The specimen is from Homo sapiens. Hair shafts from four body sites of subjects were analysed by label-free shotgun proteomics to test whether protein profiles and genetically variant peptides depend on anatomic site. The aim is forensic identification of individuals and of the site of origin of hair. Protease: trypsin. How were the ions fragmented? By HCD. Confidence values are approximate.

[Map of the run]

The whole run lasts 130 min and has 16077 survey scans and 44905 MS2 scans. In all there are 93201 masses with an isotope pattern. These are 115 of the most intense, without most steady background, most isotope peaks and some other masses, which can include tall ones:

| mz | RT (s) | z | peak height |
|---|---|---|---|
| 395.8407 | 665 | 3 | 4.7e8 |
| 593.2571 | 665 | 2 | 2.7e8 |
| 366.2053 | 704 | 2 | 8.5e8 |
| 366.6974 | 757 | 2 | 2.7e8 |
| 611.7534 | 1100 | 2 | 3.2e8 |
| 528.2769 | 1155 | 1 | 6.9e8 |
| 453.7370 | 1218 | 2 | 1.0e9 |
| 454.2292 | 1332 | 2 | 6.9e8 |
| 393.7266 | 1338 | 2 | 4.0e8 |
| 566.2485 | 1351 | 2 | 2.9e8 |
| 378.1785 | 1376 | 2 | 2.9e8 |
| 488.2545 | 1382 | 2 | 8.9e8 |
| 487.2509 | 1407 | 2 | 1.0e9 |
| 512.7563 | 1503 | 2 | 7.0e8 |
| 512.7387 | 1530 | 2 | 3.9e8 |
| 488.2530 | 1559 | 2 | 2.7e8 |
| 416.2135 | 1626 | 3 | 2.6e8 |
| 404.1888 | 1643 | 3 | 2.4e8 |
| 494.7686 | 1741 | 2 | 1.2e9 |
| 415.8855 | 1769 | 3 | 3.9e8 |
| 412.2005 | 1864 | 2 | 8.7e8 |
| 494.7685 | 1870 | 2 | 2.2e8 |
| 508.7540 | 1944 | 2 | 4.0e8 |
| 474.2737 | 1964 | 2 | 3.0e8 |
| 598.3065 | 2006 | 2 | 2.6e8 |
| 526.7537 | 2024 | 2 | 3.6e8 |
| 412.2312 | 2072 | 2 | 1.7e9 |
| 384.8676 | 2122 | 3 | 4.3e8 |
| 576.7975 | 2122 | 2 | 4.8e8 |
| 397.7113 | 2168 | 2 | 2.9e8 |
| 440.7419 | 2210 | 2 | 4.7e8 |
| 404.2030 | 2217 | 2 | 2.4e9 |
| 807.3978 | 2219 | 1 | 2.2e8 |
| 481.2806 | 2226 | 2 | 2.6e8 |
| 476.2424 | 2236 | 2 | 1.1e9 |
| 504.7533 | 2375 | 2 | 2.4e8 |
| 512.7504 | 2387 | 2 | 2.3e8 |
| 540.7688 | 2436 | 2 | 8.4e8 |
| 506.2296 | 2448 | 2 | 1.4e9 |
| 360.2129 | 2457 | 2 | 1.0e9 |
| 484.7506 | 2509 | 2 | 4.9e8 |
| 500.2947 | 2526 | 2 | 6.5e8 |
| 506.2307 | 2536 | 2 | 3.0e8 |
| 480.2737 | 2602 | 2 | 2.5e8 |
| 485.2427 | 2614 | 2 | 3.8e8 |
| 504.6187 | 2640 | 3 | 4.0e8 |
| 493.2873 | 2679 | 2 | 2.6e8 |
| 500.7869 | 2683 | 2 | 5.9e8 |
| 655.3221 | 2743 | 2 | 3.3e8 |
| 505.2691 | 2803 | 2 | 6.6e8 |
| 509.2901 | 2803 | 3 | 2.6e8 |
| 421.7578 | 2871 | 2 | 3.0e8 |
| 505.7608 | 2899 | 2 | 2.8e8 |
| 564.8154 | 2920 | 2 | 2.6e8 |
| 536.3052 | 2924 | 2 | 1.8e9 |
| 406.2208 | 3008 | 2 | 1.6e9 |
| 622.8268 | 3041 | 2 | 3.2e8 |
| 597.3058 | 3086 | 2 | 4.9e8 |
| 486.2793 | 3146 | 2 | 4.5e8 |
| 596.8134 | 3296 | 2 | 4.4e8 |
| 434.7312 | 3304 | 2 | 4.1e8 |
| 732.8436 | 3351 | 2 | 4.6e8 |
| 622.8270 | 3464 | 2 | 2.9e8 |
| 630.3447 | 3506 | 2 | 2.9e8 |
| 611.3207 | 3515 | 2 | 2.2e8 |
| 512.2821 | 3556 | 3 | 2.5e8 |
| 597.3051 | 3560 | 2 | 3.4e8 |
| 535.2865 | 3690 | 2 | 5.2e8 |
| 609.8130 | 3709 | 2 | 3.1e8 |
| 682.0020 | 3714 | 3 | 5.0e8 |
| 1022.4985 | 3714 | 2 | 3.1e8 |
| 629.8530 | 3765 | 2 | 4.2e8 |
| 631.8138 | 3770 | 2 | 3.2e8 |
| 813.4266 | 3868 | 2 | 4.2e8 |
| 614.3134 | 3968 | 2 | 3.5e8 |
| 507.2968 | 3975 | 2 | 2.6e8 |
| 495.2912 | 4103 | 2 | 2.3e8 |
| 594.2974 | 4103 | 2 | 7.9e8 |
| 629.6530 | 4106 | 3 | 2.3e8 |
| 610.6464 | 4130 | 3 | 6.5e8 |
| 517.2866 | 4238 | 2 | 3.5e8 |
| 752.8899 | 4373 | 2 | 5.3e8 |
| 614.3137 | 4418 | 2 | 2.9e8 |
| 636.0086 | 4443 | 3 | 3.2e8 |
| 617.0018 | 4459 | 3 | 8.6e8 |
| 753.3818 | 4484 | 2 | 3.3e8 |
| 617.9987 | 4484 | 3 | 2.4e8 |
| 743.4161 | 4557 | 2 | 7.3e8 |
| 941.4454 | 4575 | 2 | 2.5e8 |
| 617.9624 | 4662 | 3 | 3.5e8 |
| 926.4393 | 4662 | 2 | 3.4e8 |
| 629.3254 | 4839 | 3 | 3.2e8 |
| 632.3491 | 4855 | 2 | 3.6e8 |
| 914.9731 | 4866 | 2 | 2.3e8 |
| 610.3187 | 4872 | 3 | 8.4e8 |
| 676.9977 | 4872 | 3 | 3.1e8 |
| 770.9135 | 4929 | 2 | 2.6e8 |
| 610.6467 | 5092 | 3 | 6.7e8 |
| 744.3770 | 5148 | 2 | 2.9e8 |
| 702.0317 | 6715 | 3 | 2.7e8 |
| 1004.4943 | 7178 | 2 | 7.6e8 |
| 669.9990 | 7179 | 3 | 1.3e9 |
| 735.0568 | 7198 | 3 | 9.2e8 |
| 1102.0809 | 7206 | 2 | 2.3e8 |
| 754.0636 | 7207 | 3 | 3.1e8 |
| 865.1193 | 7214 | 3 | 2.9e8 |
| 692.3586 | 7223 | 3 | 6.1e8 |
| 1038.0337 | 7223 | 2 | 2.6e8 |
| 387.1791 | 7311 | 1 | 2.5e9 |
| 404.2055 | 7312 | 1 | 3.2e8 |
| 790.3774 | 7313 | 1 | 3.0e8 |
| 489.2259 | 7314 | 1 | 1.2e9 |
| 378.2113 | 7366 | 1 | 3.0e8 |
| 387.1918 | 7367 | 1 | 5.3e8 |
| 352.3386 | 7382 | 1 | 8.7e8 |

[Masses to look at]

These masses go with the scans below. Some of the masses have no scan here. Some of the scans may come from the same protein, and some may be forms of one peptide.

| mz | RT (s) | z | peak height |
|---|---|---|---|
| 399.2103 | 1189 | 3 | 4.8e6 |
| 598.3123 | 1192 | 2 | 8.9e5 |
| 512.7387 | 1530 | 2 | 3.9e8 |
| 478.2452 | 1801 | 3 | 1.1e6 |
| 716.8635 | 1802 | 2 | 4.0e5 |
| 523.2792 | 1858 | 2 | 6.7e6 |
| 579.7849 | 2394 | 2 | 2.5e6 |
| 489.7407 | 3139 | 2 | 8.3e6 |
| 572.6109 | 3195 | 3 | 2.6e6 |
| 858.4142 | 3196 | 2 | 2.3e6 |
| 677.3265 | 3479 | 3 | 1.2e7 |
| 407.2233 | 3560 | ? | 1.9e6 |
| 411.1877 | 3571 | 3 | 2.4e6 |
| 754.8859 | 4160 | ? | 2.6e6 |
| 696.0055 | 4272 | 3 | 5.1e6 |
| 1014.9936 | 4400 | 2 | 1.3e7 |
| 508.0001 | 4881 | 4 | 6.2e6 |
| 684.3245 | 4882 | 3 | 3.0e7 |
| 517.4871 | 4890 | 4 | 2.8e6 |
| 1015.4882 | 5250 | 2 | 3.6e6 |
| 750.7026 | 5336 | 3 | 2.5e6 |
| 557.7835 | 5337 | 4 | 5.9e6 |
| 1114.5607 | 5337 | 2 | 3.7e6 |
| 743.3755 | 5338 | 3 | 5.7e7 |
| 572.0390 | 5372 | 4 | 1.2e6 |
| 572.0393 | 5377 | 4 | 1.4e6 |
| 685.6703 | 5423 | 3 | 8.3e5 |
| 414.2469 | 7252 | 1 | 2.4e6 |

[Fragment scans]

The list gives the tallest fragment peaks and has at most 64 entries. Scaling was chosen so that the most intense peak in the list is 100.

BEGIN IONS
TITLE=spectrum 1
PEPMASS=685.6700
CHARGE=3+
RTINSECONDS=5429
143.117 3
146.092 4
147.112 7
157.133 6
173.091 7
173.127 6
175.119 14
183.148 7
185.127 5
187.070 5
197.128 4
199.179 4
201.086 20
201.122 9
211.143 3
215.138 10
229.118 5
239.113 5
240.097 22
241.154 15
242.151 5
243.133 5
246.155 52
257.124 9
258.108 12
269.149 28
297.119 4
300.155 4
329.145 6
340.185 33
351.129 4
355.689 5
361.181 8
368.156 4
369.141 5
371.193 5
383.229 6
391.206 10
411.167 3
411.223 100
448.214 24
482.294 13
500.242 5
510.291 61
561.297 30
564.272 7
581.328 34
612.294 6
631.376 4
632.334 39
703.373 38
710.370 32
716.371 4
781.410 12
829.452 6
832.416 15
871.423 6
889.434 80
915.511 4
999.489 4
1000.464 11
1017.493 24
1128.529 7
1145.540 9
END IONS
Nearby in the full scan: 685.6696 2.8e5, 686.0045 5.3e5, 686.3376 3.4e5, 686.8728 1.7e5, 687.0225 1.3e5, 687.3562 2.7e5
Top candidate: (+26.02)-LEAAVAEAEQQGEAALSDAR - 90%
Ion assignments: internal AL-CO (157.133) | internal EA-CO (173.091) | internal LS-CO (173.127) | y1 (175.119) | internal AL (185.127) | internal GE (187.070) | internal EA (201.086) | internal LS (201.122) | internal EQ-H2O (240.097) | a2 (241.154) | internal AAV (242.151) | y2 (246.155) | internal QQ (257.124) | internal EQ (258.108) | b2 (269.149) | internal VAE (300.155) | internal AEQ (329.145) | b3 (340.185) | y3 (361.181) | internal EAAV (371.193) | a4 (383.229) | b4 (411.223) | y4 (448.214) | a5 (482.294) | y10-H2O++ (500.242) | b5 (510.291) | y5 (561.297) | y11-H2O++ (564.272) | b6 (581.328) | y6 (632.334) | y7 (703.373) | b7 (710.370) | b8 (781.410) | y8 (832.416) | y9-H2O (871.423) | y9 (889.434) | y10-H2O (999.489) | y10-NH3 (1000.464) | y10 (1017.493) | y11-NH3 (1128.529)

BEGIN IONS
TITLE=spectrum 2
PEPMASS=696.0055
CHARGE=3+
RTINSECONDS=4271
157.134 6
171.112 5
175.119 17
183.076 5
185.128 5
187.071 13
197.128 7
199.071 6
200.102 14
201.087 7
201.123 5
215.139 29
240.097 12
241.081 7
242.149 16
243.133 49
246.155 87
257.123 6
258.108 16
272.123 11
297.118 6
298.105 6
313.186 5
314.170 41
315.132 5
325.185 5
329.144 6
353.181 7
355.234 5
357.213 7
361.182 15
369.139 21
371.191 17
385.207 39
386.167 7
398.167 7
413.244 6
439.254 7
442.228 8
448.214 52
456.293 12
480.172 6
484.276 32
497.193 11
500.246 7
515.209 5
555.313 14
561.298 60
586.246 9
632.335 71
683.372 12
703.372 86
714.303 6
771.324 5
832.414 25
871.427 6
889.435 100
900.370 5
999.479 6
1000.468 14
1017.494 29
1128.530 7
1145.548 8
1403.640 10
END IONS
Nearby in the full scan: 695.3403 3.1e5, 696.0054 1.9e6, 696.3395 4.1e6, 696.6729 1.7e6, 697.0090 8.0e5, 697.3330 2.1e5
Against scan 1, the neutral mass is about 31.01 Da heavier. The peaks in common include scan 1's y3, y4, y5, y6, y7, y8, y9 and y10.
Top candidate: LEAAVAE(+57.02)AEQQGEAALSDAR - 50%; else LEAAVAEAE(+57.02)QQGEAALSDAR - 20%; else other - 30%
The peaks do not settle the modification site.
Ion assignments (top candidate): internal AL-CO (157.134) | internal AV (171.112) | y1 (175.119) | internal EA-H2O (183.076) | internal AL (185.128) | internal GE (187.071) | internal EA (201.087) | internal LS (201.123) | a2 (215.139) | internal AE(+57.02)-H2O (240.097) | internal AAV (242.149) | b2 (243.133) | y2 (246.155) | internal QQ (257.123) | internal AE(+57.02) (258.108) | internal EAA (272.123) | internal QGE-H2O (297.118) | internal AAVA (313.186) | b3 (314.170) | internal QGE (315.132) | internal AE(+57.02)A (329.144) | a4 (357.213) | y3 (361.182) | internal EAAV (371.191) | b4 (385.207) | internal EQQ (386.167) | y4 (448.214) | b5 (484.276) | y10-H2O++ (500.246) | internal E(+57.02)AEQ (515.209) | b6 (555.313) | y5 (561.298) | y6 (632.335) | y7 (703.372) | y8 (832.414) | y9-H2O (871.427) | y9 (889.435) | y10-H2O (999.479) | y10-NH3 (1000.468) | y10 (1017.494) | y11-NH3 (1128.530) | y11 (1145.548)

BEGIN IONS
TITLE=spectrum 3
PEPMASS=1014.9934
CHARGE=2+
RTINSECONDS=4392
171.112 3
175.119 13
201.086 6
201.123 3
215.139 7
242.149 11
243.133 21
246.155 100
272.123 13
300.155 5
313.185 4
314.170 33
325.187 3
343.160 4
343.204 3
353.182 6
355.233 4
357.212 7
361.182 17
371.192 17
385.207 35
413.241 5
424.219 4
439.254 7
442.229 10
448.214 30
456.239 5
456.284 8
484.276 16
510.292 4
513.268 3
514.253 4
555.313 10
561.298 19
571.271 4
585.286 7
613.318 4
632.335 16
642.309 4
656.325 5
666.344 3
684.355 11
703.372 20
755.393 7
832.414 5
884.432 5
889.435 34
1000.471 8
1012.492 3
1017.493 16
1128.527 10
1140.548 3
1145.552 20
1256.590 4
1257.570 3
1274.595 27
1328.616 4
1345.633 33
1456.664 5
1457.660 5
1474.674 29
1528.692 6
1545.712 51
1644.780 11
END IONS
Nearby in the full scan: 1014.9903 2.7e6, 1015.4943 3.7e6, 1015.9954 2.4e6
Against scan 1, this peptide measures about 26.02 Da lighter. Shared peaks include that scan's y3, y4, y5, y6, y7, y8, y9 and y10. Moved by the same mass: that scan's b2 to 243.133, b3 to 314.170, b4 to 385.207, b5 to 484.276, b6 to 555.313.
Top candidate: LEAAVAEAEQQGEAALSDAR - 99%
Ion assignments: internal AV (171.112) | y1 (175.119) | internal EA (201.086) | internal LS (201.123) | a2 (215.139) | internal AAV (242.149) | b2 (243.133) | y2 (246.155) | internal EAA (272.123) | internal VAE (300.155) | internal AAVA (313.185) | b3 (314.170) | a4 (357.212) | y3 (361.182) | internal EAAV (371.192) | b4 (385.207) | y4 (448.214) | a5 (456.284) | b5 (484.276) | b6 (555.313) | y5 (561.298) | y6 (632.335) | b7-H2O (666.344) | b7 (684.355) | y7 (703.372) | b8 (755.393) | y8 (832.414) | b9 (884.432) | y9 (889.435) | y10-NH3 (1000.471) | b10 (1012.492) | y10 (1017.493) | y11-NH3 (1128.527) | b11 (1140.548) | y11 (1145.552) | y12-H2O (1256.590) | y12-NH3 (1257.570) | y12 (1274.595) | y13-NH3 (1328.616) | y13 (1345.633) | y14-H2O (1456.664) | y14-NH3 (1457.660) | y14 (1474.674) | y15-NH3 (1528.692) | y15 (1545.712) | y16 (1644.780)

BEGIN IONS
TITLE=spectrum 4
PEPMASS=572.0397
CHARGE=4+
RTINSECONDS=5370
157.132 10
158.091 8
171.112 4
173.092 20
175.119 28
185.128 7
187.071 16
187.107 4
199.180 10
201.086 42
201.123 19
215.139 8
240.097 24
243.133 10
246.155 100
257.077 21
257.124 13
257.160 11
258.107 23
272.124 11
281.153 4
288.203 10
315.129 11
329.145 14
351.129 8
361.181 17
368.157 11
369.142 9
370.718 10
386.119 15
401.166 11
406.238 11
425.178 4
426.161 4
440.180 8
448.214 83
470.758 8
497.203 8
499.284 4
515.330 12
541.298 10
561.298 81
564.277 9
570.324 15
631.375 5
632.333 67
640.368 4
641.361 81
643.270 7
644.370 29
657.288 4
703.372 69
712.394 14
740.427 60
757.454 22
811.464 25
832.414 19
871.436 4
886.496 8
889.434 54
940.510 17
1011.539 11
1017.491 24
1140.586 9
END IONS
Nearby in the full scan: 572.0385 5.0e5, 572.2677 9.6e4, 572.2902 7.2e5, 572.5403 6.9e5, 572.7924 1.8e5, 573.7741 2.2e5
Top candidate: (+57.02)-AKLEAAVAEAEQQGEAALSDAR - 40%; else AK(+57.02)LEAAVAEAEQQGEAALSDAR - 25%; else other - 35%
The peaks do not settle the modification site.
Ion assignments (top candidate): internal AL-CO (157.132) | y1-NH3 (158.091) | internal AV (171.112) | internal EA-CO (173.092) | y1 (175.119) | internal AL (185.128) | internal GE (187.071) | internal EA (201.086) | internal LS (201.123) | internal LE-CO (215.139) | internal EQ-H2O (240.097) | internal LE (243.133) | y2 (246.155) | internal QQ (257.124) | b2 (257.160) | internal EQ (258.107) | internal EAA (272.124) | y5++ (281.153) | internal QGE (315.129) | internal AEQ (329.145) | y3 (361.181) | b7++ (370.718) | internal AEAE (401.166) | b8++ (406.238) | y4 (448.214) | b9++ (470.758) | b4 (499.284) | y5 (561.298) | y11-H2O++ (564.277) | b5 (570.324) | y6 (632.333) | b6 (641.361) | y7 (703.372) | b7 (740.427) | b8 (811.464) | y8 (832.414) | y9 (889.434) | b9 (940.510) | b10 (1011.539) | y10 (1017.491) | b11 (1140.586)

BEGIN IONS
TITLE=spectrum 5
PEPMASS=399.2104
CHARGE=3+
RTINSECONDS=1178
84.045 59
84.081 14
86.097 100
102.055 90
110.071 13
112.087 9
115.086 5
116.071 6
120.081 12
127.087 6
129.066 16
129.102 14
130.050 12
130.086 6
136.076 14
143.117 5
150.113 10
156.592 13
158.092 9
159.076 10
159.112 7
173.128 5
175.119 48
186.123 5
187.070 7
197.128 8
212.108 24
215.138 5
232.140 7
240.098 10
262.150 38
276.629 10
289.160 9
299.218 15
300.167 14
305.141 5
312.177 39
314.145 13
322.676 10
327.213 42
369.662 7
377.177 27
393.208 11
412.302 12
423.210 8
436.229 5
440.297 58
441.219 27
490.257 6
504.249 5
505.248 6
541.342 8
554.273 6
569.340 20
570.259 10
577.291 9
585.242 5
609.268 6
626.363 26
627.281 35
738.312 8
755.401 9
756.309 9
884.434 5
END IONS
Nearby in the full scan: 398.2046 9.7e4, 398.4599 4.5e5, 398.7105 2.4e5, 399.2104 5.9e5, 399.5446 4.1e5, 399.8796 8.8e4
Top candidate: (+57.02)-RLLEGEEHR - 65%; else other - 35%
Ion assignments: immonium E-H2O (84.045) | immonium L/I (86.097) | immonium E (102.055) | immonium H (110.071) | immonium R-NH3 (112.087) | y2++ (156.592) | y1-NH3 (158.092) | internal EG-CO (159.076) | y1 (175.119) | internal EG (187.070) | y3-H2O++ (212.108) | y4-H2O++ (276.629) | a2 (299.218) | y5-H2O++ (305.141) | y2 (312.177) | y5++ (314.145) | b2 (327.213) | y6-H2O++ (369.662) | prec-H2O+++ (393.208) | a3 (412.302) | y3-H2O (423.210) | b3 (440.297) | y3 (441.219) | a4 (541.342) | b4 (569.340) | y4 (570.259) | y5-H2O (609.268) | b5 (626.363) | y5 (627.281) | y6-H2O (738.312) | b6 (755.401)

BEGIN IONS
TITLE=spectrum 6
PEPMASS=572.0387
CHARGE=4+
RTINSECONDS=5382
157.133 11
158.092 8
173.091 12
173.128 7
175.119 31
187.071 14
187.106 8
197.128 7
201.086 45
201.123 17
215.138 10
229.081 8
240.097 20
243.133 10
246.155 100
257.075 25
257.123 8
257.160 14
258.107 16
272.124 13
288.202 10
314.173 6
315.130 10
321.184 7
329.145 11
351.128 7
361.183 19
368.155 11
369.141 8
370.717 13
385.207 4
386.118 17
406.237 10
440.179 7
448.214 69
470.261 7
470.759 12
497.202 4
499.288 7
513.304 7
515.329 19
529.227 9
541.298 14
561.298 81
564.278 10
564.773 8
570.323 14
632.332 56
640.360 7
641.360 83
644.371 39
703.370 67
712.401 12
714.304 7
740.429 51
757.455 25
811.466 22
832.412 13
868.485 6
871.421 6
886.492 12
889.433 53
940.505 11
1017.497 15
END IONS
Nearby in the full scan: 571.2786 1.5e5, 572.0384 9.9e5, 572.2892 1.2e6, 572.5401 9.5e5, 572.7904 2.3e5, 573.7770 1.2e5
Compared with scan 3, the neutral mass is about 256.15 Da heavier. Shared peaks include that scan's y3, y4, y5, y6, y7, y8, y9 and y10. Shifted by that mass: scan 3's b2 to 499.288 (b4 here), b3 to 570.323 (b5 here), b4 to 641.360 (b6 here), b5 to 740.429 (b7 here), b6 to 811.466 (b8 here).
Top candidate: (+57.02)-AKLEAAVAEAEQQGEAALSDAR - 55%; else AK(+57.02)LEAAVAEAEQQGEAALSDAR - 15%; else other - 30%
The peaks do not settle the modification site.
Ion assignments (top candidate): y1-NH3 (158.092) | internal EA-CO (173.091) | internal LS-CO (173.128) | y1 (175.119) | internal GE (187.071) | internal EA (201.086) | internal LS (201.123) | internal LE-CO (215.138) | internal EQ-H2O (240.097) | internal LE (243.133) | y2 (246.155) | internal QQ (257.123) | b2 (257.160) | internal EQ (258.107) | internal EAA (272.124) | internal LEA (314.173) | internal QGE (315.130) | b6++ (321.184) | internal AEQ (329.145) | y3 (361.183) | b7++ (370.717) | internal LEAA (385.207) | b8++ (406.237) | y4 (448.214) | b9++ (470.759) | b4 (499.288) | y5 (561.298) | y11-H2O++ (564.278) | b5 (570.323) | y6 (632.332) | b6 (641.360) | y7 (703.370) | b7 (740.429) | b8 (811.466) | y8 (832.412) | y9-H2O (871.421) | y9 (889.433) | b9 (940.505) | y10 (1017.497)

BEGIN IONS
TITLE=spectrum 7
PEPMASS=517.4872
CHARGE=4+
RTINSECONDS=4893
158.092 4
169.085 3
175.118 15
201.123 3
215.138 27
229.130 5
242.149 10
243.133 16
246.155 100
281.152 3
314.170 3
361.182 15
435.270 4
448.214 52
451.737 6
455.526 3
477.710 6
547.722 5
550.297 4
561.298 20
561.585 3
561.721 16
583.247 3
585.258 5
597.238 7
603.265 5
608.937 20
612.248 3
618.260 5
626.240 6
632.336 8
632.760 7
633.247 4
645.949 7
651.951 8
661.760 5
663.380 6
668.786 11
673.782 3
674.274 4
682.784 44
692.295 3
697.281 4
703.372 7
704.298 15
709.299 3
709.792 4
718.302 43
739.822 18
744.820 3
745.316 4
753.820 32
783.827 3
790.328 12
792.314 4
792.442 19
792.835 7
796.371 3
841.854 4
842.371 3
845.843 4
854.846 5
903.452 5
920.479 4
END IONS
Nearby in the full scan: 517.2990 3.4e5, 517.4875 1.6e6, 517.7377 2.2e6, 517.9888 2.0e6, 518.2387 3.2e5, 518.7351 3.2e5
Against scan 3, this peptide measures about 37.95 Da heavier. The peaks in common include scan 3's b3, y1, y2, y3, y4, y5, y6 and y7.
Top candidate: LEAAVAEAEQQGEAALSDAR and a calcium ion in place of two protons (+37.947 Da), position not fixed by the fragments - 90%
Ion assignments: y1-NH3 (158.092) | y1 (175.118) | internal LS (201.123) | a2 (215.138) | y2-NH3 (229.130) | internal AAV (242.149) | b2 (243.133) | y2 (246.155) | y5++ (281.152) | b3 (314.170) | y3 (361.182) | y4 (448.214) | y5 (561.298) | y6 (632.336) | y13++ (692.295) | y7 (703.372)

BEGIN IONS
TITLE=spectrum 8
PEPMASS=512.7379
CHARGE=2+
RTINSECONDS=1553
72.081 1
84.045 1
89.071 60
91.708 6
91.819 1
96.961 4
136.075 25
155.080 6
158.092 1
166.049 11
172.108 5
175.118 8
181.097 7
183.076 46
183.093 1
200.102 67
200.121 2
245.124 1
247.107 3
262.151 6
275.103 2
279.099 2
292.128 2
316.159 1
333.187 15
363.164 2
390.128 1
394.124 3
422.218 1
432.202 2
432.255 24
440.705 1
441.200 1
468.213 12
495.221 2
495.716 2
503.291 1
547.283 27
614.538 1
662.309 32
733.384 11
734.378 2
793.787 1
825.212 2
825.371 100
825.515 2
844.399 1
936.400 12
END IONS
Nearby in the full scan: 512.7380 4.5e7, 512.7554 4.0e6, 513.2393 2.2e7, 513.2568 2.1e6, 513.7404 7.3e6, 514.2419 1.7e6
Top candidate: AQYDDVASR - 99%
Ion assignments: immonium V (72.081) | immonium Q-NH3 (84.045) | immonium Y (136.075) | y1-NH3 (158.092) | a2 (172.108) | y1 (175.118) | b2-NH3 (183.076) | b2 (200.102) | y2-NH3 (245.124) | y2 (262.151) | internal YD (279.099) | internal QY (292.128) | y3-NH3 (316.159) | y3 (333.187) | b3 (363.164) | internal YDD (394.124) | y4 (432.255) | y8-H2O++ (468.213) | y5 (547.283) | y6 (662.309) | y7 (825.371) | y8-NH3 (936.400)

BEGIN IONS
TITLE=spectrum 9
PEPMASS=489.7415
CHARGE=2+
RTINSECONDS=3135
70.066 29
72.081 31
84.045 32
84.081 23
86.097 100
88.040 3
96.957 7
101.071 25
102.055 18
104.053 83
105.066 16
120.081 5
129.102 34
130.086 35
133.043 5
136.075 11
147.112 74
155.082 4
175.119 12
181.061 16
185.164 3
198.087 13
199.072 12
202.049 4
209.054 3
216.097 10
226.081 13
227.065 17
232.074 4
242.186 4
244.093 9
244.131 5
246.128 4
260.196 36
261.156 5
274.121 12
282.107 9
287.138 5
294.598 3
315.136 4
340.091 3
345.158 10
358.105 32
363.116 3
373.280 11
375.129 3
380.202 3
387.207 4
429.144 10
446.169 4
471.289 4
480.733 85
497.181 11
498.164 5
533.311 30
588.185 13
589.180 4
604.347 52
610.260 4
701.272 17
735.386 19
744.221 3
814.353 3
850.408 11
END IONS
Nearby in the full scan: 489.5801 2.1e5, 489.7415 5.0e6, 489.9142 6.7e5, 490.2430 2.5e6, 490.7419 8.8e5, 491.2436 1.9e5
Top candidate: QDMAC(+57.02)LLK - 99%
Ion assignments: immonium Q-NH3 (84.045) | immonium K-NH3 (84.081) | immonium L/I (86.097) | immonium D (88.040) | a1 (101.071) | immonium M (104.053) | y1-H2O (129.102) | y1-NH3 (130.086) | immonium C(cam) (133.043) | y1 (147.112) | a2 (216.097) | b2-H2O (226.081) | b2-NH3 (227.065) | internal AC(+57.02) (232.074) | y2-H2O (242.186) | b2 (244.093) | internal C(+57.02)L-CO (246.128) | y2 (260.196) | internal C(+57.02)L (274.121) | internal AC(+57.02)L (345.158) | b3-NH3 (358.105) | internal MAC(+57.02) (363.116) | y3 (373.280) | b3 (375.129) | internal C(+57.02)LL (387.207) | b4-NH3 (429.144) | b4 (446.169) | prec-H2O++ (480.733) | y4 (533.311) | b5-H2O (588.185) | y5 (604.347) | b6-H2O (701.272) | y6 (735.386) | b7-H2O (814.353) | y7 (850.408)

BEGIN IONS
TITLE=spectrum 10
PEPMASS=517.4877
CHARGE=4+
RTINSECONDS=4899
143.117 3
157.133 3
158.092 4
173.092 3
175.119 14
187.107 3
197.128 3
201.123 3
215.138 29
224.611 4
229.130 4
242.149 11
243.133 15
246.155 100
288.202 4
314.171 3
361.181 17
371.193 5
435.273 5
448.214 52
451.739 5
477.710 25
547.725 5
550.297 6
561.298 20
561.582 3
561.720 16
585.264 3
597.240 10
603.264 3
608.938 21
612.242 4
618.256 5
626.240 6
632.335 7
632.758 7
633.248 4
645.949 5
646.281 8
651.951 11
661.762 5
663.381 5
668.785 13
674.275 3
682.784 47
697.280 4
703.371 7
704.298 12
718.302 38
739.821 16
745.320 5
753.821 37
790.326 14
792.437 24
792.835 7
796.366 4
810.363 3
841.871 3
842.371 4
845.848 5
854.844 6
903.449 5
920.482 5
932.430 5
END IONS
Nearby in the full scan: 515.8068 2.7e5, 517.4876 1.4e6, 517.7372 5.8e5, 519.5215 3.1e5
The same precursor as scan 7 and at about the same time. Recurring here: that scan's b3, y1, y2, y3, y4, y5, y6 and y7.
Top candidate: LEAAVAEAEQQGEAALSDAR and a calcium ion in place of two protons (+37.947 Da), position not fixed by the fragments - 90%
Ion assignments: y1-NH3 (158.092) | y1 (175.119) | a2 (215.138) | y4++ (224.611) | y2-NH3 (229.130) | internal AAV (242.149) | b2 (243.133) | y2 (246.155) | b3 (314.171) | y3 (361.181) | internal EAAV (371.193) | y4 (448.214) | y5 (561.298) | y6 (632.335) | y7 (703.371) | y16++ (841.871) | y16++ isotope (842.371)

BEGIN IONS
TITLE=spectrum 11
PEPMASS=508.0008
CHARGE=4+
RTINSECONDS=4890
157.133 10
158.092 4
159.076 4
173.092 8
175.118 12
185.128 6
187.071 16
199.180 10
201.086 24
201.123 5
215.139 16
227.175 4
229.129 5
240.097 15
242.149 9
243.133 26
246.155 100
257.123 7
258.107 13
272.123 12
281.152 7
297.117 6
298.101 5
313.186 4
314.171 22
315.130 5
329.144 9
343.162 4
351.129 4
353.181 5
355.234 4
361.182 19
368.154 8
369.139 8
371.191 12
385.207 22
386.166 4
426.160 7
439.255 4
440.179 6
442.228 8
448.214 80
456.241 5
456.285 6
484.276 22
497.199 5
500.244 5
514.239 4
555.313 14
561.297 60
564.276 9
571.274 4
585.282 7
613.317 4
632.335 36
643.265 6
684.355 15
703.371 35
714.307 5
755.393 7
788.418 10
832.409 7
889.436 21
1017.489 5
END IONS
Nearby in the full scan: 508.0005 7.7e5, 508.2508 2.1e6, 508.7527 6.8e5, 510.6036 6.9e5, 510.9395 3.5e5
Same neutral mass as scan 3, at another charge, but 8 min later. Recurring here: scan 3's y3, y4, y5, y6, y7, y8, y9 and y10.
Top candidate: LEAAVAEAEQQGEAALSDAR - 99%
Ion assignments: internal AL-CO (157.133) | y1-NH3 (158.092) | internal GE-CO (159.076) | internal EA-CO (173.092) | y1 (175.118) | internal AL (185.128) | internal GE (187.071) | internal EA (201.086) | internal LS (201.123) | a2 (215.139) | y2-NH3 (229.129) | internal EQ-H2O (240.097) | internal AAV (242.149) | b2 (243.133) | y2 (246.155) | internal QQ (257.123) | internal EQ (258.107) | internal EAA (272.123) | y5++ (281.152) | internal QGE-H2O (297.117) | internal AAVA (313.186) | b3 (314.171) | internal QGE (315.130) | internal AEQ (329.144) | y3 (361.182) | internal EQQ-H2O (368.154) | internal EAAV (371.191) | b4 (385.207) | internal EQQ (386.166) | y4 (448.214) | b5 (484.276) | y10-H2O++ (500.244) | b6 (555.313) | y5 (561.297) | y11-H2O++ (564.276) | y6 (632.335) | b7 (684.355) | y7 (703.371) | b8 (755.393) | y8 (832.409) | y9 (889.436) | y10 (1017.489)

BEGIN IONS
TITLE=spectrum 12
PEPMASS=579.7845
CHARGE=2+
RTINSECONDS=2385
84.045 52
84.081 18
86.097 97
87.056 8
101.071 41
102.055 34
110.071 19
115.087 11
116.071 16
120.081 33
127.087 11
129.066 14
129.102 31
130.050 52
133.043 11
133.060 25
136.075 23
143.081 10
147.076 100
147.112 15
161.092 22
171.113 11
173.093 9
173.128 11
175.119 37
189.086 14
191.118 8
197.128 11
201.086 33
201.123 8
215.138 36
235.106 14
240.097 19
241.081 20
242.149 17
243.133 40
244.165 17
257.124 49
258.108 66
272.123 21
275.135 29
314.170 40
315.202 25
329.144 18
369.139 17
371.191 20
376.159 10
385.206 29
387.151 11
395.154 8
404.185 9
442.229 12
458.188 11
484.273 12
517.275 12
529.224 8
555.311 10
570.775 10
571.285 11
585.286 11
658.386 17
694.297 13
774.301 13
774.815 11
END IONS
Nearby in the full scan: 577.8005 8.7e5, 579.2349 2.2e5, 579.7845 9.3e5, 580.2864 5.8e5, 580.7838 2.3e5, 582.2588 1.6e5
Compared with scan 3, this peptide measures about 870.42 Da lighter. The peaks in common include that scan's b2, b3, b4, b5 and b6. Moved by the same mass: scan 3's y10 to 147.076 (y1 here), y11 to 275.135 (y2 here).
Top candidate: LEAAVAEAEQQ - 99%
Ion assignments: immonium E-H2O (84.045) | immonium L/I (86.097) | immonium Q (101.071) | immonium E (102.055) | y1-H2O (129.066) | y1-NH3 (130.050) | y1 (147.076) | a2 (215.138) | internal AAV (242.149) | b2 (243.133) | y2-H2O (257.124) | y2-NH3 (258.108) | internal EAA (272.123) | y2 (275.135) | b3 (314.170) | internal AEQ (329.144) | internal EAAV (371.191) | b4 (385.206) | y3-NH3 (387.151) | y4-NH3 (458.188) | b5 (484.273) | b6 (555.311) | prec-H2O++ (570.775)

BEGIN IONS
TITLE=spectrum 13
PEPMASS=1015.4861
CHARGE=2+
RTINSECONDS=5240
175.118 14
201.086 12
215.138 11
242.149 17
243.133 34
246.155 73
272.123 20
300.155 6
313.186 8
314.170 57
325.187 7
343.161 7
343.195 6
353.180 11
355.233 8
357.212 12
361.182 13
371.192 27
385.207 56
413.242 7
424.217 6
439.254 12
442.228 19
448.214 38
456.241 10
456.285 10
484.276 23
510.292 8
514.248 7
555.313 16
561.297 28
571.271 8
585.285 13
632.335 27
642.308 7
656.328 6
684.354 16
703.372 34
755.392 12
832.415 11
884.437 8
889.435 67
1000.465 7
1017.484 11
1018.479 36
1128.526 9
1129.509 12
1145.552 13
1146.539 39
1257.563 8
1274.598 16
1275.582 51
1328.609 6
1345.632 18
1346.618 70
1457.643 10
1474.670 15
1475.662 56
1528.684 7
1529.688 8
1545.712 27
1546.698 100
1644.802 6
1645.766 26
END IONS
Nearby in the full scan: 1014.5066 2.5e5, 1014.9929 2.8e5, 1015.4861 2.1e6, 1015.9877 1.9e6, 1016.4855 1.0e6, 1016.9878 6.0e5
Compared with scan 11, this peptide measures about 0.98 Da heavier. Recurring here: scan 11's y2, y3, y4, y5, y6, y7, y8 and y9. Moved by the same mass: scan 11's y10 to 1018.479.
Top candidate: LEAAVAEAEQQ(+0.98)GEAALSDAR - 95%
Ion assignments: y1 (175.118) | internal EA (201.086) | a2 (215.138) | internal AAV (242.149) | b2 (243.133) | y2 (246.155) | internal EAA (272.123) | internal VAE (300.155) | internal AAVA (313.186) | b3 (314.170) | internal AALS (343.195) | a4 (357.212) | y3 (361.182) | internal EAAV (371.192) | b4 (385.207) | y4 (448.214) | b5 (484.276) | b6 (555.313) | y5 (561.297) | y6 (632.335) | b7 (684.354) | y7 (703.372) | b8 (755.392) | y8 (832.415) | b9 (884.437) | y9 (889.435) | y10-H2O (1000.465) | y10 (1018.479) | y11-H2O (1128.526) | y11-NH3 (1129.509) | y11 (1146.539) | y12-H2O (1257.563) | y12 (1275.582) | y13-H2O (1328.609) | y13 (1346.618) | y14-H2O (1457.643) | y14 (1475.662) | y15-H2O (1528.684) | y15-H2O isotope (1529.688) | y15 (1546.698) | y16 (1645.766)

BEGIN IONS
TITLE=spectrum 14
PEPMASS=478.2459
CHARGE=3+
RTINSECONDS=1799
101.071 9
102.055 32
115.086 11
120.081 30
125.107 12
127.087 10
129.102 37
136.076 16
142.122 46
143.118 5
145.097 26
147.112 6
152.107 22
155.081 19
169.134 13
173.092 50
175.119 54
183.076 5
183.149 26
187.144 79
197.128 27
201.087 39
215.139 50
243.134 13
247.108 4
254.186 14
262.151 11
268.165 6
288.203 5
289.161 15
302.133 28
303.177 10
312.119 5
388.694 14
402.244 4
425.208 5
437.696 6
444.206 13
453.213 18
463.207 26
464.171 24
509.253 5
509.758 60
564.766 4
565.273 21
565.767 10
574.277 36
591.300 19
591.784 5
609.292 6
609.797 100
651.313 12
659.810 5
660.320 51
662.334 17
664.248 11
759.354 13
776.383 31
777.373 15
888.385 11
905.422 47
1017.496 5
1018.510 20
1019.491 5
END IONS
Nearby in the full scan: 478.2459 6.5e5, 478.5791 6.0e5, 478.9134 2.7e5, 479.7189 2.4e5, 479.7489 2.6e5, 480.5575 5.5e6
Top candidate: LTAEIENAKC(+57.02)QR - 99%
Ion assignments: immonium Q (101.071) | immonium E (102.055) | internal TA-CO (145.097) | internal TA-H2O (155.081) | internal TA (173.092) | y1 (175.119) | internal AE-H2O (183.076) | a2 (187.144) | b2-H2O (197.128) | internal AE (201.087) | b2 (215.139) | internal EI (243.134) | b3-H2O (268.165) | internal TAE (302.133) | y2 (303.177) | y6++ (388.694) | y7-H2O++ (444.206) | y7++ (453.213) | y3 (463.207) | y8++ (509.758) | y9-H2O++ (565.273) | y9-NH3++ (565.767) | y9++ (574.277) | y4 (591.300) | y10++ (609.797) | y11-H2O++ (651.313) | y11++ (660.320) | y5 (662.334) | y6-NH3 (759.354) | y6 (776.383) | y7 (905.422) | y8 (1018.510)

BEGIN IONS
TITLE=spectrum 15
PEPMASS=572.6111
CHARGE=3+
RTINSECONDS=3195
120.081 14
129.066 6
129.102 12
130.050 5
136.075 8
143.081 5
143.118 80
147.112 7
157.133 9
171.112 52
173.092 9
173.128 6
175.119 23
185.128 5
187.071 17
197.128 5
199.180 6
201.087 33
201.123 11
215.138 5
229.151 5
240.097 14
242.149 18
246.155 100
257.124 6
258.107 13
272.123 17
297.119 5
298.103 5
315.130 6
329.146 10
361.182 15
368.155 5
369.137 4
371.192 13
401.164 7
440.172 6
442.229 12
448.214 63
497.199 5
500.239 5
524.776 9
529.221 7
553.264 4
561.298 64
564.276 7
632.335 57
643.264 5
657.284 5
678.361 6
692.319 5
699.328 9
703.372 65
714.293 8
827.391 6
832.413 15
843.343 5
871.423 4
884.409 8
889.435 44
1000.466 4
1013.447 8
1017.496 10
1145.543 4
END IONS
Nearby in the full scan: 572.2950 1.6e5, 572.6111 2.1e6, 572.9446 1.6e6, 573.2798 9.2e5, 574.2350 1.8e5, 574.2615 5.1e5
Compared with scan 3, the neutral mass is about 313.16 Da lighter. The peaks in common include that scan's y4, y5, y6, y7, y8, y9, y10 and y11. Moved by the same mass: scan 3's b5 to 171.112 (b2 here), b6 to 242.149 (b3 here), b7 to 371.192 (b4 here), b8 to 442.229 (b5 here), b10 to 699.328 (b7 here).
Top candidate: AVAEAEQQGEAALSDAR - 99%
Ion assignments: internal AA (143.081) | a2 (143.118) | internal AL-CO (157.133) | b2 (171.112) | internal AE-CO (173.092) | internal LS-CO (173.128) | y1 (175.119) | internal AL (185.128) | internal GE (187.071) | internal AE (201.087) | internal LS (201.123) | internal EQ-H2O (240.097) | b3 (242.149) | y2 (246.155) | internal QQ (257.124) | internal EQ (258.107) | internal AEA (272.123) | internal QGE-H2O (297.119) | internal QGE (315.130) | internal AEQ (329.146) | y3 (361.182) | b4 (371.192) | internal AEAE (401.164) | b5 (442.229) | y4 (448.214) | b6-H2O (553.264) | y5 (561.298) | y11-H2O++ (564.276) | y6 (632.335) | b7 (699.328) | y7 (703.372) | b8 (827.391) | y8 (832.413) | y9-H2O (871.423) | b9 (884.409) | y9 (889.435) | y10-NH3 (1000.466) | b10 (1013.447) | y10 (1017.496) | y11 (1145.543)

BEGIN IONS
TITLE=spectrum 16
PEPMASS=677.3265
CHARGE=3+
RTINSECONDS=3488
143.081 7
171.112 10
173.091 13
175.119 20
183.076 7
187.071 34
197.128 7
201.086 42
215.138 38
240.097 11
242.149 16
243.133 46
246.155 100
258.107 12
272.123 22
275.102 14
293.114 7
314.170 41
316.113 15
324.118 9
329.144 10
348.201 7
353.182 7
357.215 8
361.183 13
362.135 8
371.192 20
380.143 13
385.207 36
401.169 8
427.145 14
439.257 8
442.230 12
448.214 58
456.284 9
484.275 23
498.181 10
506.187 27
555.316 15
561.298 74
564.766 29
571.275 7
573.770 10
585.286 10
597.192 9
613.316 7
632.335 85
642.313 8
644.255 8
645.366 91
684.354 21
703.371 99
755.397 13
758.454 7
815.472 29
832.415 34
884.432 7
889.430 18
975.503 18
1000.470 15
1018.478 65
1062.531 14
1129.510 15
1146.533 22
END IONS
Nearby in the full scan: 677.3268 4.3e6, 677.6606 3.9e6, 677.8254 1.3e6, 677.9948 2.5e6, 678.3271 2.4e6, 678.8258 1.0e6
Same neutral mass as scan 13, in a different charge state, but 29 min earlier. Shared peaks include that scan's y4, y5, y6, y7, y8, y9, y10 and y11.
Top candidate: LEAAVAEAEQQ(+0.98)GEAALSDAR - 98%
Ion assignments: internal AA (143.081) | internal AV (171.112) | internal EA-CO (173.091) | y1 (175.119) | internal EA-H2O (183.076) | internal Q(+0.98)G (187.071) | internal EA (201.086) | a2 (215.138) | internal EQ-H2O (240.097) | internal AAV (242.149) | b2 (243.133) | y2 (246.155) | internal EQ (258.107) | internal EAA (272.123) | b3 (314.170) | internal Q(+0.98)GE (316.113) | internal AEQ (329.144) | a4 (357.215) | y3 (361.183) | internal EAAV (371.192) | b4 (385.207) | internal AEAE (401.169) | y4 (448.214) | a5 (456.284) | b5 (484.275) | b6 (555.316) | y5 (561.298) | y11-H2O++ (564.766) | y11++ (573.770) | y6 (632.335) | b7 (684.354) | y7 (703.371) | b8 (755.397) | y8 (832.415) | b9 (884.432) | y9 (889.430) | y10-H2O (1000.470) | y10 (1018.478) | y11-NH3 (1129.510) | y11 (1146.533)

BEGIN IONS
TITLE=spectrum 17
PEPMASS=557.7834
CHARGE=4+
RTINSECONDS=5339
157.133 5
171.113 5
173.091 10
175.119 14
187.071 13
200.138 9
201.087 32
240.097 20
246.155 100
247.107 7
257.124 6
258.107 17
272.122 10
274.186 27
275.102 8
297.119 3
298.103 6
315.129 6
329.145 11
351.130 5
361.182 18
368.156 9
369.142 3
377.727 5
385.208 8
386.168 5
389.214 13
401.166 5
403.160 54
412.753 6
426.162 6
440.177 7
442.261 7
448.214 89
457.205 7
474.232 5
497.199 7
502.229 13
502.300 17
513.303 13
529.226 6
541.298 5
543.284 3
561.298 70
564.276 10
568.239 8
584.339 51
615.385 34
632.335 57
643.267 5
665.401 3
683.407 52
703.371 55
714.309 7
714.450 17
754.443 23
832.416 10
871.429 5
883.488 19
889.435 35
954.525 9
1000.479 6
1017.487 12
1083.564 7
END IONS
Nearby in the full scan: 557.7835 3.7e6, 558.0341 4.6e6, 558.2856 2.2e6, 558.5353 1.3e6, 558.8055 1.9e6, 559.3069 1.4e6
Against scan 11, the neutral mass is about 199.13 Da heavier. Recurring here: scan 11's y3, y4, y5, y6, y7, y8, y9 and y10. Moved by the same mass: that scan's b2 to 442.261 (b4 here), b3 to 513.303 (b5 here), b4 to 584.339 (b6 here), b5 to 683.407 (b7 here), b6 to 754.443 (b8 here).
Top candidate: AKLEAAVAEAEQQGEAALSDAR - 99%
Ion assignments: internal AV (171.113) | internal EA-CO (173.091) | y1 (175.119) | internal GE (187.071) | b2 (200.138) | internal EA (201.087) | internal EQ-H2O (240.097) | y2 (246.155) | internal QQ (257.124) | internal EQ (258.107) | internal EAA (272.122) | internal QGE-H2O (297.119) | internal QGE (315.129) | internal AEQ (329.145) | y3 (361.182) | internal EQQ-H2O (368.156) | b8++ (377.727) | internal LEAA (385.208) | internal EQQ (386.168) | internal AEAE (401.166) | b4 (442.261) | y4 (448.214) | internal AEQQ (457.205) | b5 (513.303) | y5-H2O (543.284) | y5 (561.298) | y11-H2O++ (564.276) | b6 (584.339) | y6 (632.335) | b7-H2O (665.401) | b7 (683.407) | y7 (703.371) | b8 (754.443) | y8 (832.416) | y9-H2O (871.429) | b9 (883.488) | y9 (889.435) | b10 (954.525) | y10 (1017.487) | b11 (1083.564)

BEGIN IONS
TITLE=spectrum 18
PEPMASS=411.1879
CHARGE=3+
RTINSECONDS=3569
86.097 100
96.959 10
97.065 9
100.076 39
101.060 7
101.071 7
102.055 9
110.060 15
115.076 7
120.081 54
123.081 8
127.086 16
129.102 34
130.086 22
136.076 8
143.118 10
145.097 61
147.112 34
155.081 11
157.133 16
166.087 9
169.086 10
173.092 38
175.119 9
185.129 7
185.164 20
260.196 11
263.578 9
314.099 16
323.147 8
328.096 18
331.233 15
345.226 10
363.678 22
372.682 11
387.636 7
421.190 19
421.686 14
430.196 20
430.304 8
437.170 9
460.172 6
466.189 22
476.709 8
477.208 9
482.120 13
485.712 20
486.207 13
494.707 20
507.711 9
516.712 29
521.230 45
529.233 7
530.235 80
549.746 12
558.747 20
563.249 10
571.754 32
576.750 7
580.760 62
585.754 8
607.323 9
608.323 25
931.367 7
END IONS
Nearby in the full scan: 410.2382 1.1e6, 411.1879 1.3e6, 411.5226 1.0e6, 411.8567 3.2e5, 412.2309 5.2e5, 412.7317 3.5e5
Top candidate: no peptide assigned

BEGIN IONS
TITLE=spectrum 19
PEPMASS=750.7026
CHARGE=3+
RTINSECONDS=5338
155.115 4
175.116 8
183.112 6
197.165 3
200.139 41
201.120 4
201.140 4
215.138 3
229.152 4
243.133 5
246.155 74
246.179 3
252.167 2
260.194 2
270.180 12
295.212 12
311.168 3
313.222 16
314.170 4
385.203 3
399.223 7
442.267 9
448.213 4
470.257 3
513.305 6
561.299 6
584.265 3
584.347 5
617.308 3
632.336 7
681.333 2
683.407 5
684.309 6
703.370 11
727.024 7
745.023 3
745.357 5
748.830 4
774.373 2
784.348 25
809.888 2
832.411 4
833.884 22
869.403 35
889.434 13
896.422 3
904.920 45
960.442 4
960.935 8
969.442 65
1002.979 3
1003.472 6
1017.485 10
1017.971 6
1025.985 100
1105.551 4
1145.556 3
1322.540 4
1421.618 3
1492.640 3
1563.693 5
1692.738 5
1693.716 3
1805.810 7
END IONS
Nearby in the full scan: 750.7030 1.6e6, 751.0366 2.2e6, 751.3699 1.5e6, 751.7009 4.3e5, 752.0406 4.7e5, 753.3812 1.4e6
Compared with scan 17, this peptide measures about 21.98 Da heavier. The peaks in common include that scan's y2, y4, y5, y6, y7, y8, y9 and y10. Moved by the same mass: scan 17's b11 to 1105.551.
Top candidate: AKLEAAVAEAEQQGEAALSDAR with a sodium ion in place of a proton (+21.982 Da); the site is not settled - 90%
Ion assignments: y1 (175.116) | b2-NH3 (183.112) | b2 (200.139) | b2 isotope (201.140) | internal LE-CO (215.138) | internal LE (243.133) | y2 (246.155) | b3-H2O (295.212) | b3 (313.222) | internal LEA (314.170) | b4 (442.267) | y4 (448.213) | b5 (513.305) | y5 (561.299) | b6 (584.347) | b12++ (617.308) | y6 (632.336) | b13++ (681.333) | b7 (683.407) | y13++ (684.309) | y7 (703.370) | y21+++ (727.024) | prec-NH3+++ (745.023) | prec-NH3+++ isotope (745.357) | y14++ (748.830) | b15++ (774.373) | y15++ (784.348) | b16++ (809.888) | y8 (832.411) | y16++ (833.884) | y17++ (869.403) | y9 (889.434) | y18++ (904.920) | y19-H2O++ (960.442) | y19-NH3++ (960.935) | y19++ (969.442) | b20++ (1002.979) | b20++ isotope (1003.472) | y10 (1017.485) | y20++ (1025.985) | b11 (1105.551) | y11 (1145.556)

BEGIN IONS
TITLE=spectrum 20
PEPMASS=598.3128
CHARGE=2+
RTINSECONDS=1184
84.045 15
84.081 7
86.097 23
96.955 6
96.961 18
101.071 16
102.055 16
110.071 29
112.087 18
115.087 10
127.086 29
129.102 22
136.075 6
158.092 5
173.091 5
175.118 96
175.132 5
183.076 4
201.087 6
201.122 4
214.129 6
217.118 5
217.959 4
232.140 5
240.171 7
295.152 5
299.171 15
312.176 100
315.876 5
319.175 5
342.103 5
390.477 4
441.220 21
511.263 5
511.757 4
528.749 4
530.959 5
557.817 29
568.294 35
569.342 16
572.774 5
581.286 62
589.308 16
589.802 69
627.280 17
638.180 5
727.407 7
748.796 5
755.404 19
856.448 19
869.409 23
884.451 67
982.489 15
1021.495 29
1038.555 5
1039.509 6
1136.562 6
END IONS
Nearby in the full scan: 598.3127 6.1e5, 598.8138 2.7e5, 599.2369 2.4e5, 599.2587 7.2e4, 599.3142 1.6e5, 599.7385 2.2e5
Top candidate: (+57.02)-RLLEGEEHR - 80%; else other - 20%
Ion assignments: immonium E-H2O (84.045) | immonium L/I (86.097) | immonium E (102.055) | immonium H (110.071) | immonium R-NH3 (112.087) | y1-NH3 (158.092) | y1 (175.118) | b1 (214.129) | y2-NH3 (295.152) | y2 (312.176) | y3 (441.220) | b8++ (511.263) | b4 (569.342) | prec-H2O++ (589.308) | prec-NH3++ (589.802) | y5 (627.280) | a6 (727.407) | b6 (755.404) | a7 (856.448) | y7 (869.409) | b7 (884.451) | y8 (982.489) | b8 (1021.495)

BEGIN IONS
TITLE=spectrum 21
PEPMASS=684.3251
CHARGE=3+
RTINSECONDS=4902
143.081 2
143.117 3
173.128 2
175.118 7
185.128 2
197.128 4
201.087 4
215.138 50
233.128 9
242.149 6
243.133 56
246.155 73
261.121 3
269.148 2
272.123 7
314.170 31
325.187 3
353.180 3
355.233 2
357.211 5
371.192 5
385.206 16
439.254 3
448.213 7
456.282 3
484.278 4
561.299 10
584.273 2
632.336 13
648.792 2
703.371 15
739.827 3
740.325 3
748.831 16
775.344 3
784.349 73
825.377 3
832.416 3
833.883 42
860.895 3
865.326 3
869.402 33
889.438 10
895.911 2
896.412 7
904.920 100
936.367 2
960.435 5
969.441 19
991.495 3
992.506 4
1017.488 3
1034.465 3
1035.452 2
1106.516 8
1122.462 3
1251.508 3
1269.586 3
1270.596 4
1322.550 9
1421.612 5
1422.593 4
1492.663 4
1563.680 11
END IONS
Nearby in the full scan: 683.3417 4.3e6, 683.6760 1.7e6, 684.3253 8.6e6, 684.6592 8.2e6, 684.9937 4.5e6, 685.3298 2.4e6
Relative to scan 11, this peptide measures about 21.98 Da heavier. Recurring here: scan 11's y2, y4, y5, y6, y7, y8, y9 and y10.
Top candidate: LEAAVAEAEQQGEAALSDAR + a sodium ion in place of a proton (+21.982 Da) (site open) - 90%
Ion assignments: internal AA (143.081) | y1 (175.118) | internal AL (185.128) | internal EA (201.087) | a2 (215.138) | internal AAV (242.149) | b2 (243.133) | y2 (246.155) | internal EAA (272.123) | b3 (314.170) | a4 (357.211) | internal EAAV (371.192) | b4 (385.206) | y4 (448.213) | a5 (456.282) | b5 (484.278) | y5 (561.299) | y6 (632.336) | y12++ (648.792) | y7 (703.371) | y14-H2O++ (739.827) | y14-NH3++ (740.325) | y14++ (748.831) | y15-H2O++ (775.344) | y15++ (784.349) | y16-NH3++ (825.377) | y8 (832.416) | y16++ (833.883) | y17-NH3++ (860.895) | y17++ (869.402) | y9 (889.438) | y18-H2O++ (895.911) | y18-NH3++ (896.412) | y18++ (904.920) | y19-H2O++ (960.435) | y19++ (969.441) | y10 (1017.488) | b10 (1034.465)

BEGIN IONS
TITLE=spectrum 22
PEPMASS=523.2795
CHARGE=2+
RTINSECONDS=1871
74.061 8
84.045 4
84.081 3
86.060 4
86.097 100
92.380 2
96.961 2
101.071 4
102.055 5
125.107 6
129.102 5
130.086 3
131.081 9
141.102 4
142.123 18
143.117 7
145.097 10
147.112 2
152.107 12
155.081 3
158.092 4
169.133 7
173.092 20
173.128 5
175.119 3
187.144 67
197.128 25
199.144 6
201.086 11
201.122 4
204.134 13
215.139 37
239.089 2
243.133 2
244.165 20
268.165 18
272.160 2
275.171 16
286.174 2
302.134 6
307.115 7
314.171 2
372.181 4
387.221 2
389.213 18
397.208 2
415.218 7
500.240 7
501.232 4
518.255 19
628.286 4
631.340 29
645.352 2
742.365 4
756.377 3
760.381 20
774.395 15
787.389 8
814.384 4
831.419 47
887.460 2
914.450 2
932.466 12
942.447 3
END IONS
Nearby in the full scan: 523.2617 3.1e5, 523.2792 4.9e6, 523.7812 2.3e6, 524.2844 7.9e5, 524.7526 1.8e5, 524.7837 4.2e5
Top candidate: not identified

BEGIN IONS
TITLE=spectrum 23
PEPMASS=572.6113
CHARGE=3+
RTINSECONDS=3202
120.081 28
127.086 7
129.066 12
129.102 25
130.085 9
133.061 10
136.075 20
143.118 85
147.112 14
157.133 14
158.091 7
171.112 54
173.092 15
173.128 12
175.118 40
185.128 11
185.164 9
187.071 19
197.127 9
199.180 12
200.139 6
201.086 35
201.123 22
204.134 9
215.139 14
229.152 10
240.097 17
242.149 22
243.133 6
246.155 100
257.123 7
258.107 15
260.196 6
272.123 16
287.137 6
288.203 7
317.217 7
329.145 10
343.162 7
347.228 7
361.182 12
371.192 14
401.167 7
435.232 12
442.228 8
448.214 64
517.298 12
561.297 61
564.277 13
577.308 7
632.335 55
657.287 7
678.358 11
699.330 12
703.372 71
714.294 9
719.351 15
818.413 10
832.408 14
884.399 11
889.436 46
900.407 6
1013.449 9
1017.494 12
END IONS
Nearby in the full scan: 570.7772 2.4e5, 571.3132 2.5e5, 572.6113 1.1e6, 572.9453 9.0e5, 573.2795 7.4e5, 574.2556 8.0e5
Same precursor as scan 15 and at about the same time. Recurring here: that scan's y3, y4, y5, y6, y7, y8, y9 and y10.
Top candidate: AVAEAEQQGEAALSDAR - 99%
Ion assignments: a2 (143.118) | internal AL-CO (157.133) | y1-NH3 (158.091) | b2 (171.112) | internal AE-CO (173.092) | internal LS-CO (173.128) | y1 (175.118) | internal AL (185.128) | internal GE (187.071) | internal AE (201.086) | internal LS (201.123) | internal EQ-H2O (240.097) | b3 (242.149) | y2 (246.155) | internal QQ (257.123) | internal EQ (258.107) | internal AEA (272.123) | internal AEQ (329.145) | y3 (361.182) | b4 (371.192) | internal AEAE (401.167) | b5 (442.228) | y4 (448.214) | y5 (561.297) | y11-H2O++ (564.277) | y6 (632.335) | b7 (699.330) | y7 (703.372) | y8 (832.408) | y9 (889.436) | b10 (1013.449) | y10 (1017.494)

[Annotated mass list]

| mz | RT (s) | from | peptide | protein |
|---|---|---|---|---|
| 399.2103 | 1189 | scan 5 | (+57.02)-RLLEGEEHR (uncertain) | KRT85 (or a close relative), if the peptide is right |
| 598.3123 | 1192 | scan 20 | (+57.02)-RLLEGEEHR (uncertain) | KRT85 (or a close relative), if the peptide is right |
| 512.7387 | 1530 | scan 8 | AQYDDVASR | KRT85 (or a close relative) |
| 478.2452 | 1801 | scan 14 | LTAEIENAKC(+57.02)QR | KRT85 (or a close relative) |
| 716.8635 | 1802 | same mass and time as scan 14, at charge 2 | LTAEIENAKC(+57.02)QR | KRT85 (or a close relative) |
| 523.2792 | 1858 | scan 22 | no label | - |
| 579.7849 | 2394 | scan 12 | LEAAVAEAEQQ | KRT85 (or a close relative) |
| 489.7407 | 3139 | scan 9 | QDMAC(+57.02)LLK | KRT85 (or a close relative) |
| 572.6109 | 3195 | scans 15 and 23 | AVAEAEQQGEAALSDAR | KRT85 (or a close relative) |
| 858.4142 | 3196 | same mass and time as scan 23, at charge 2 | AVAEAEQQGEAALSDAR | KRT85 (or a close relative) |
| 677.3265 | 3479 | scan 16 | LEAAVAEAEQQ(+0.98)GEAALSDAR | KRT85 (or a close relative) |
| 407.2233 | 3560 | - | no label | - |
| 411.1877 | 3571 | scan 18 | no label | - |
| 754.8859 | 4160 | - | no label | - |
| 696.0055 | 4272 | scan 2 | LEAAVAE(+57.02)AEQQGEAALSDAR (uncertain) | KRT85 (or a close relative), if the peptide is right |
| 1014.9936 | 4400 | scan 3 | LEAAVAEAEQQGEAALSDAR | KRT85 (or a close relative) |
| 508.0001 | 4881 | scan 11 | LEAAVAEAEQQGEAALSDAR | KRT85 (or a close relative) |
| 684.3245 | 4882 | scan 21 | LEAAVAEAEQQGEAALSDAR with a sodium ion in place of a proton (+21.982 Da); the site is not settled | KRT85 (or a close relative) |
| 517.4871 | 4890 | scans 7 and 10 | LEAAVAEAEQQGEAALSDAR, carrying a calcium ion in place of two protons (+37.947 Da) at an undetermined site | KRT85 (or a close relative) |
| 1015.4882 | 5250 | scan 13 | LEAAVAEAEQQ(+0.98)GEAALSDAR | KRT85 (or a close relative) |
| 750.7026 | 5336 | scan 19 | AKLEAAVAEAEQQGEAALSDAR plus a sodium ion in place of a proton (+21.982 Da), site not determined | KRT85 (or a close relative) |
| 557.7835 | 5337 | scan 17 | AKLEAAVAEAEQQGEAALSDAR | KRT85 (or a close relative) |
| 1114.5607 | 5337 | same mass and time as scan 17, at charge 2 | AKLEAAVAEAEQQGEAALSDAR | KRT85 (or a close relative) |
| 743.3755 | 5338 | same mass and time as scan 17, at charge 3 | AKLEAAVAEAEQQGEAALSDAR | KRT85 (or a close relative) |
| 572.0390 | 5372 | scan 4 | (+57.02)-AKLEAAVAEAEQQGEAALSDAR (only a guess) | KRT85 (or a close relative), if the peptide is right |
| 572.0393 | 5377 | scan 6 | (+57.02)-AKLEAAVAEAEQQGEAALSDAR (uncertain) | KRT85 (or a close relative), if the peptide is right |
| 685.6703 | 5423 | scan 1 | (+26.02)-LEAAVAEAEQQGEAALSDAR | KRT85 (or a close relative) |
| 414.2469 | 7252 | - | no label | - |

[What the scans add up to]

- Scans 1, 3, 7, 8, 9, 10, 11, 12, 13, 14, 15, 16, 17, 19, 21 and 23: 7 peptides of Keratin, type II cuticular Hb5 (KRT85, P78386). These scans cover residues 297-305, 349-382 and 397-404 of its 507 residues. 2 of the peptides could also come from a close relative. Scans 2, 4, 5, 6 and 20 may belong here too.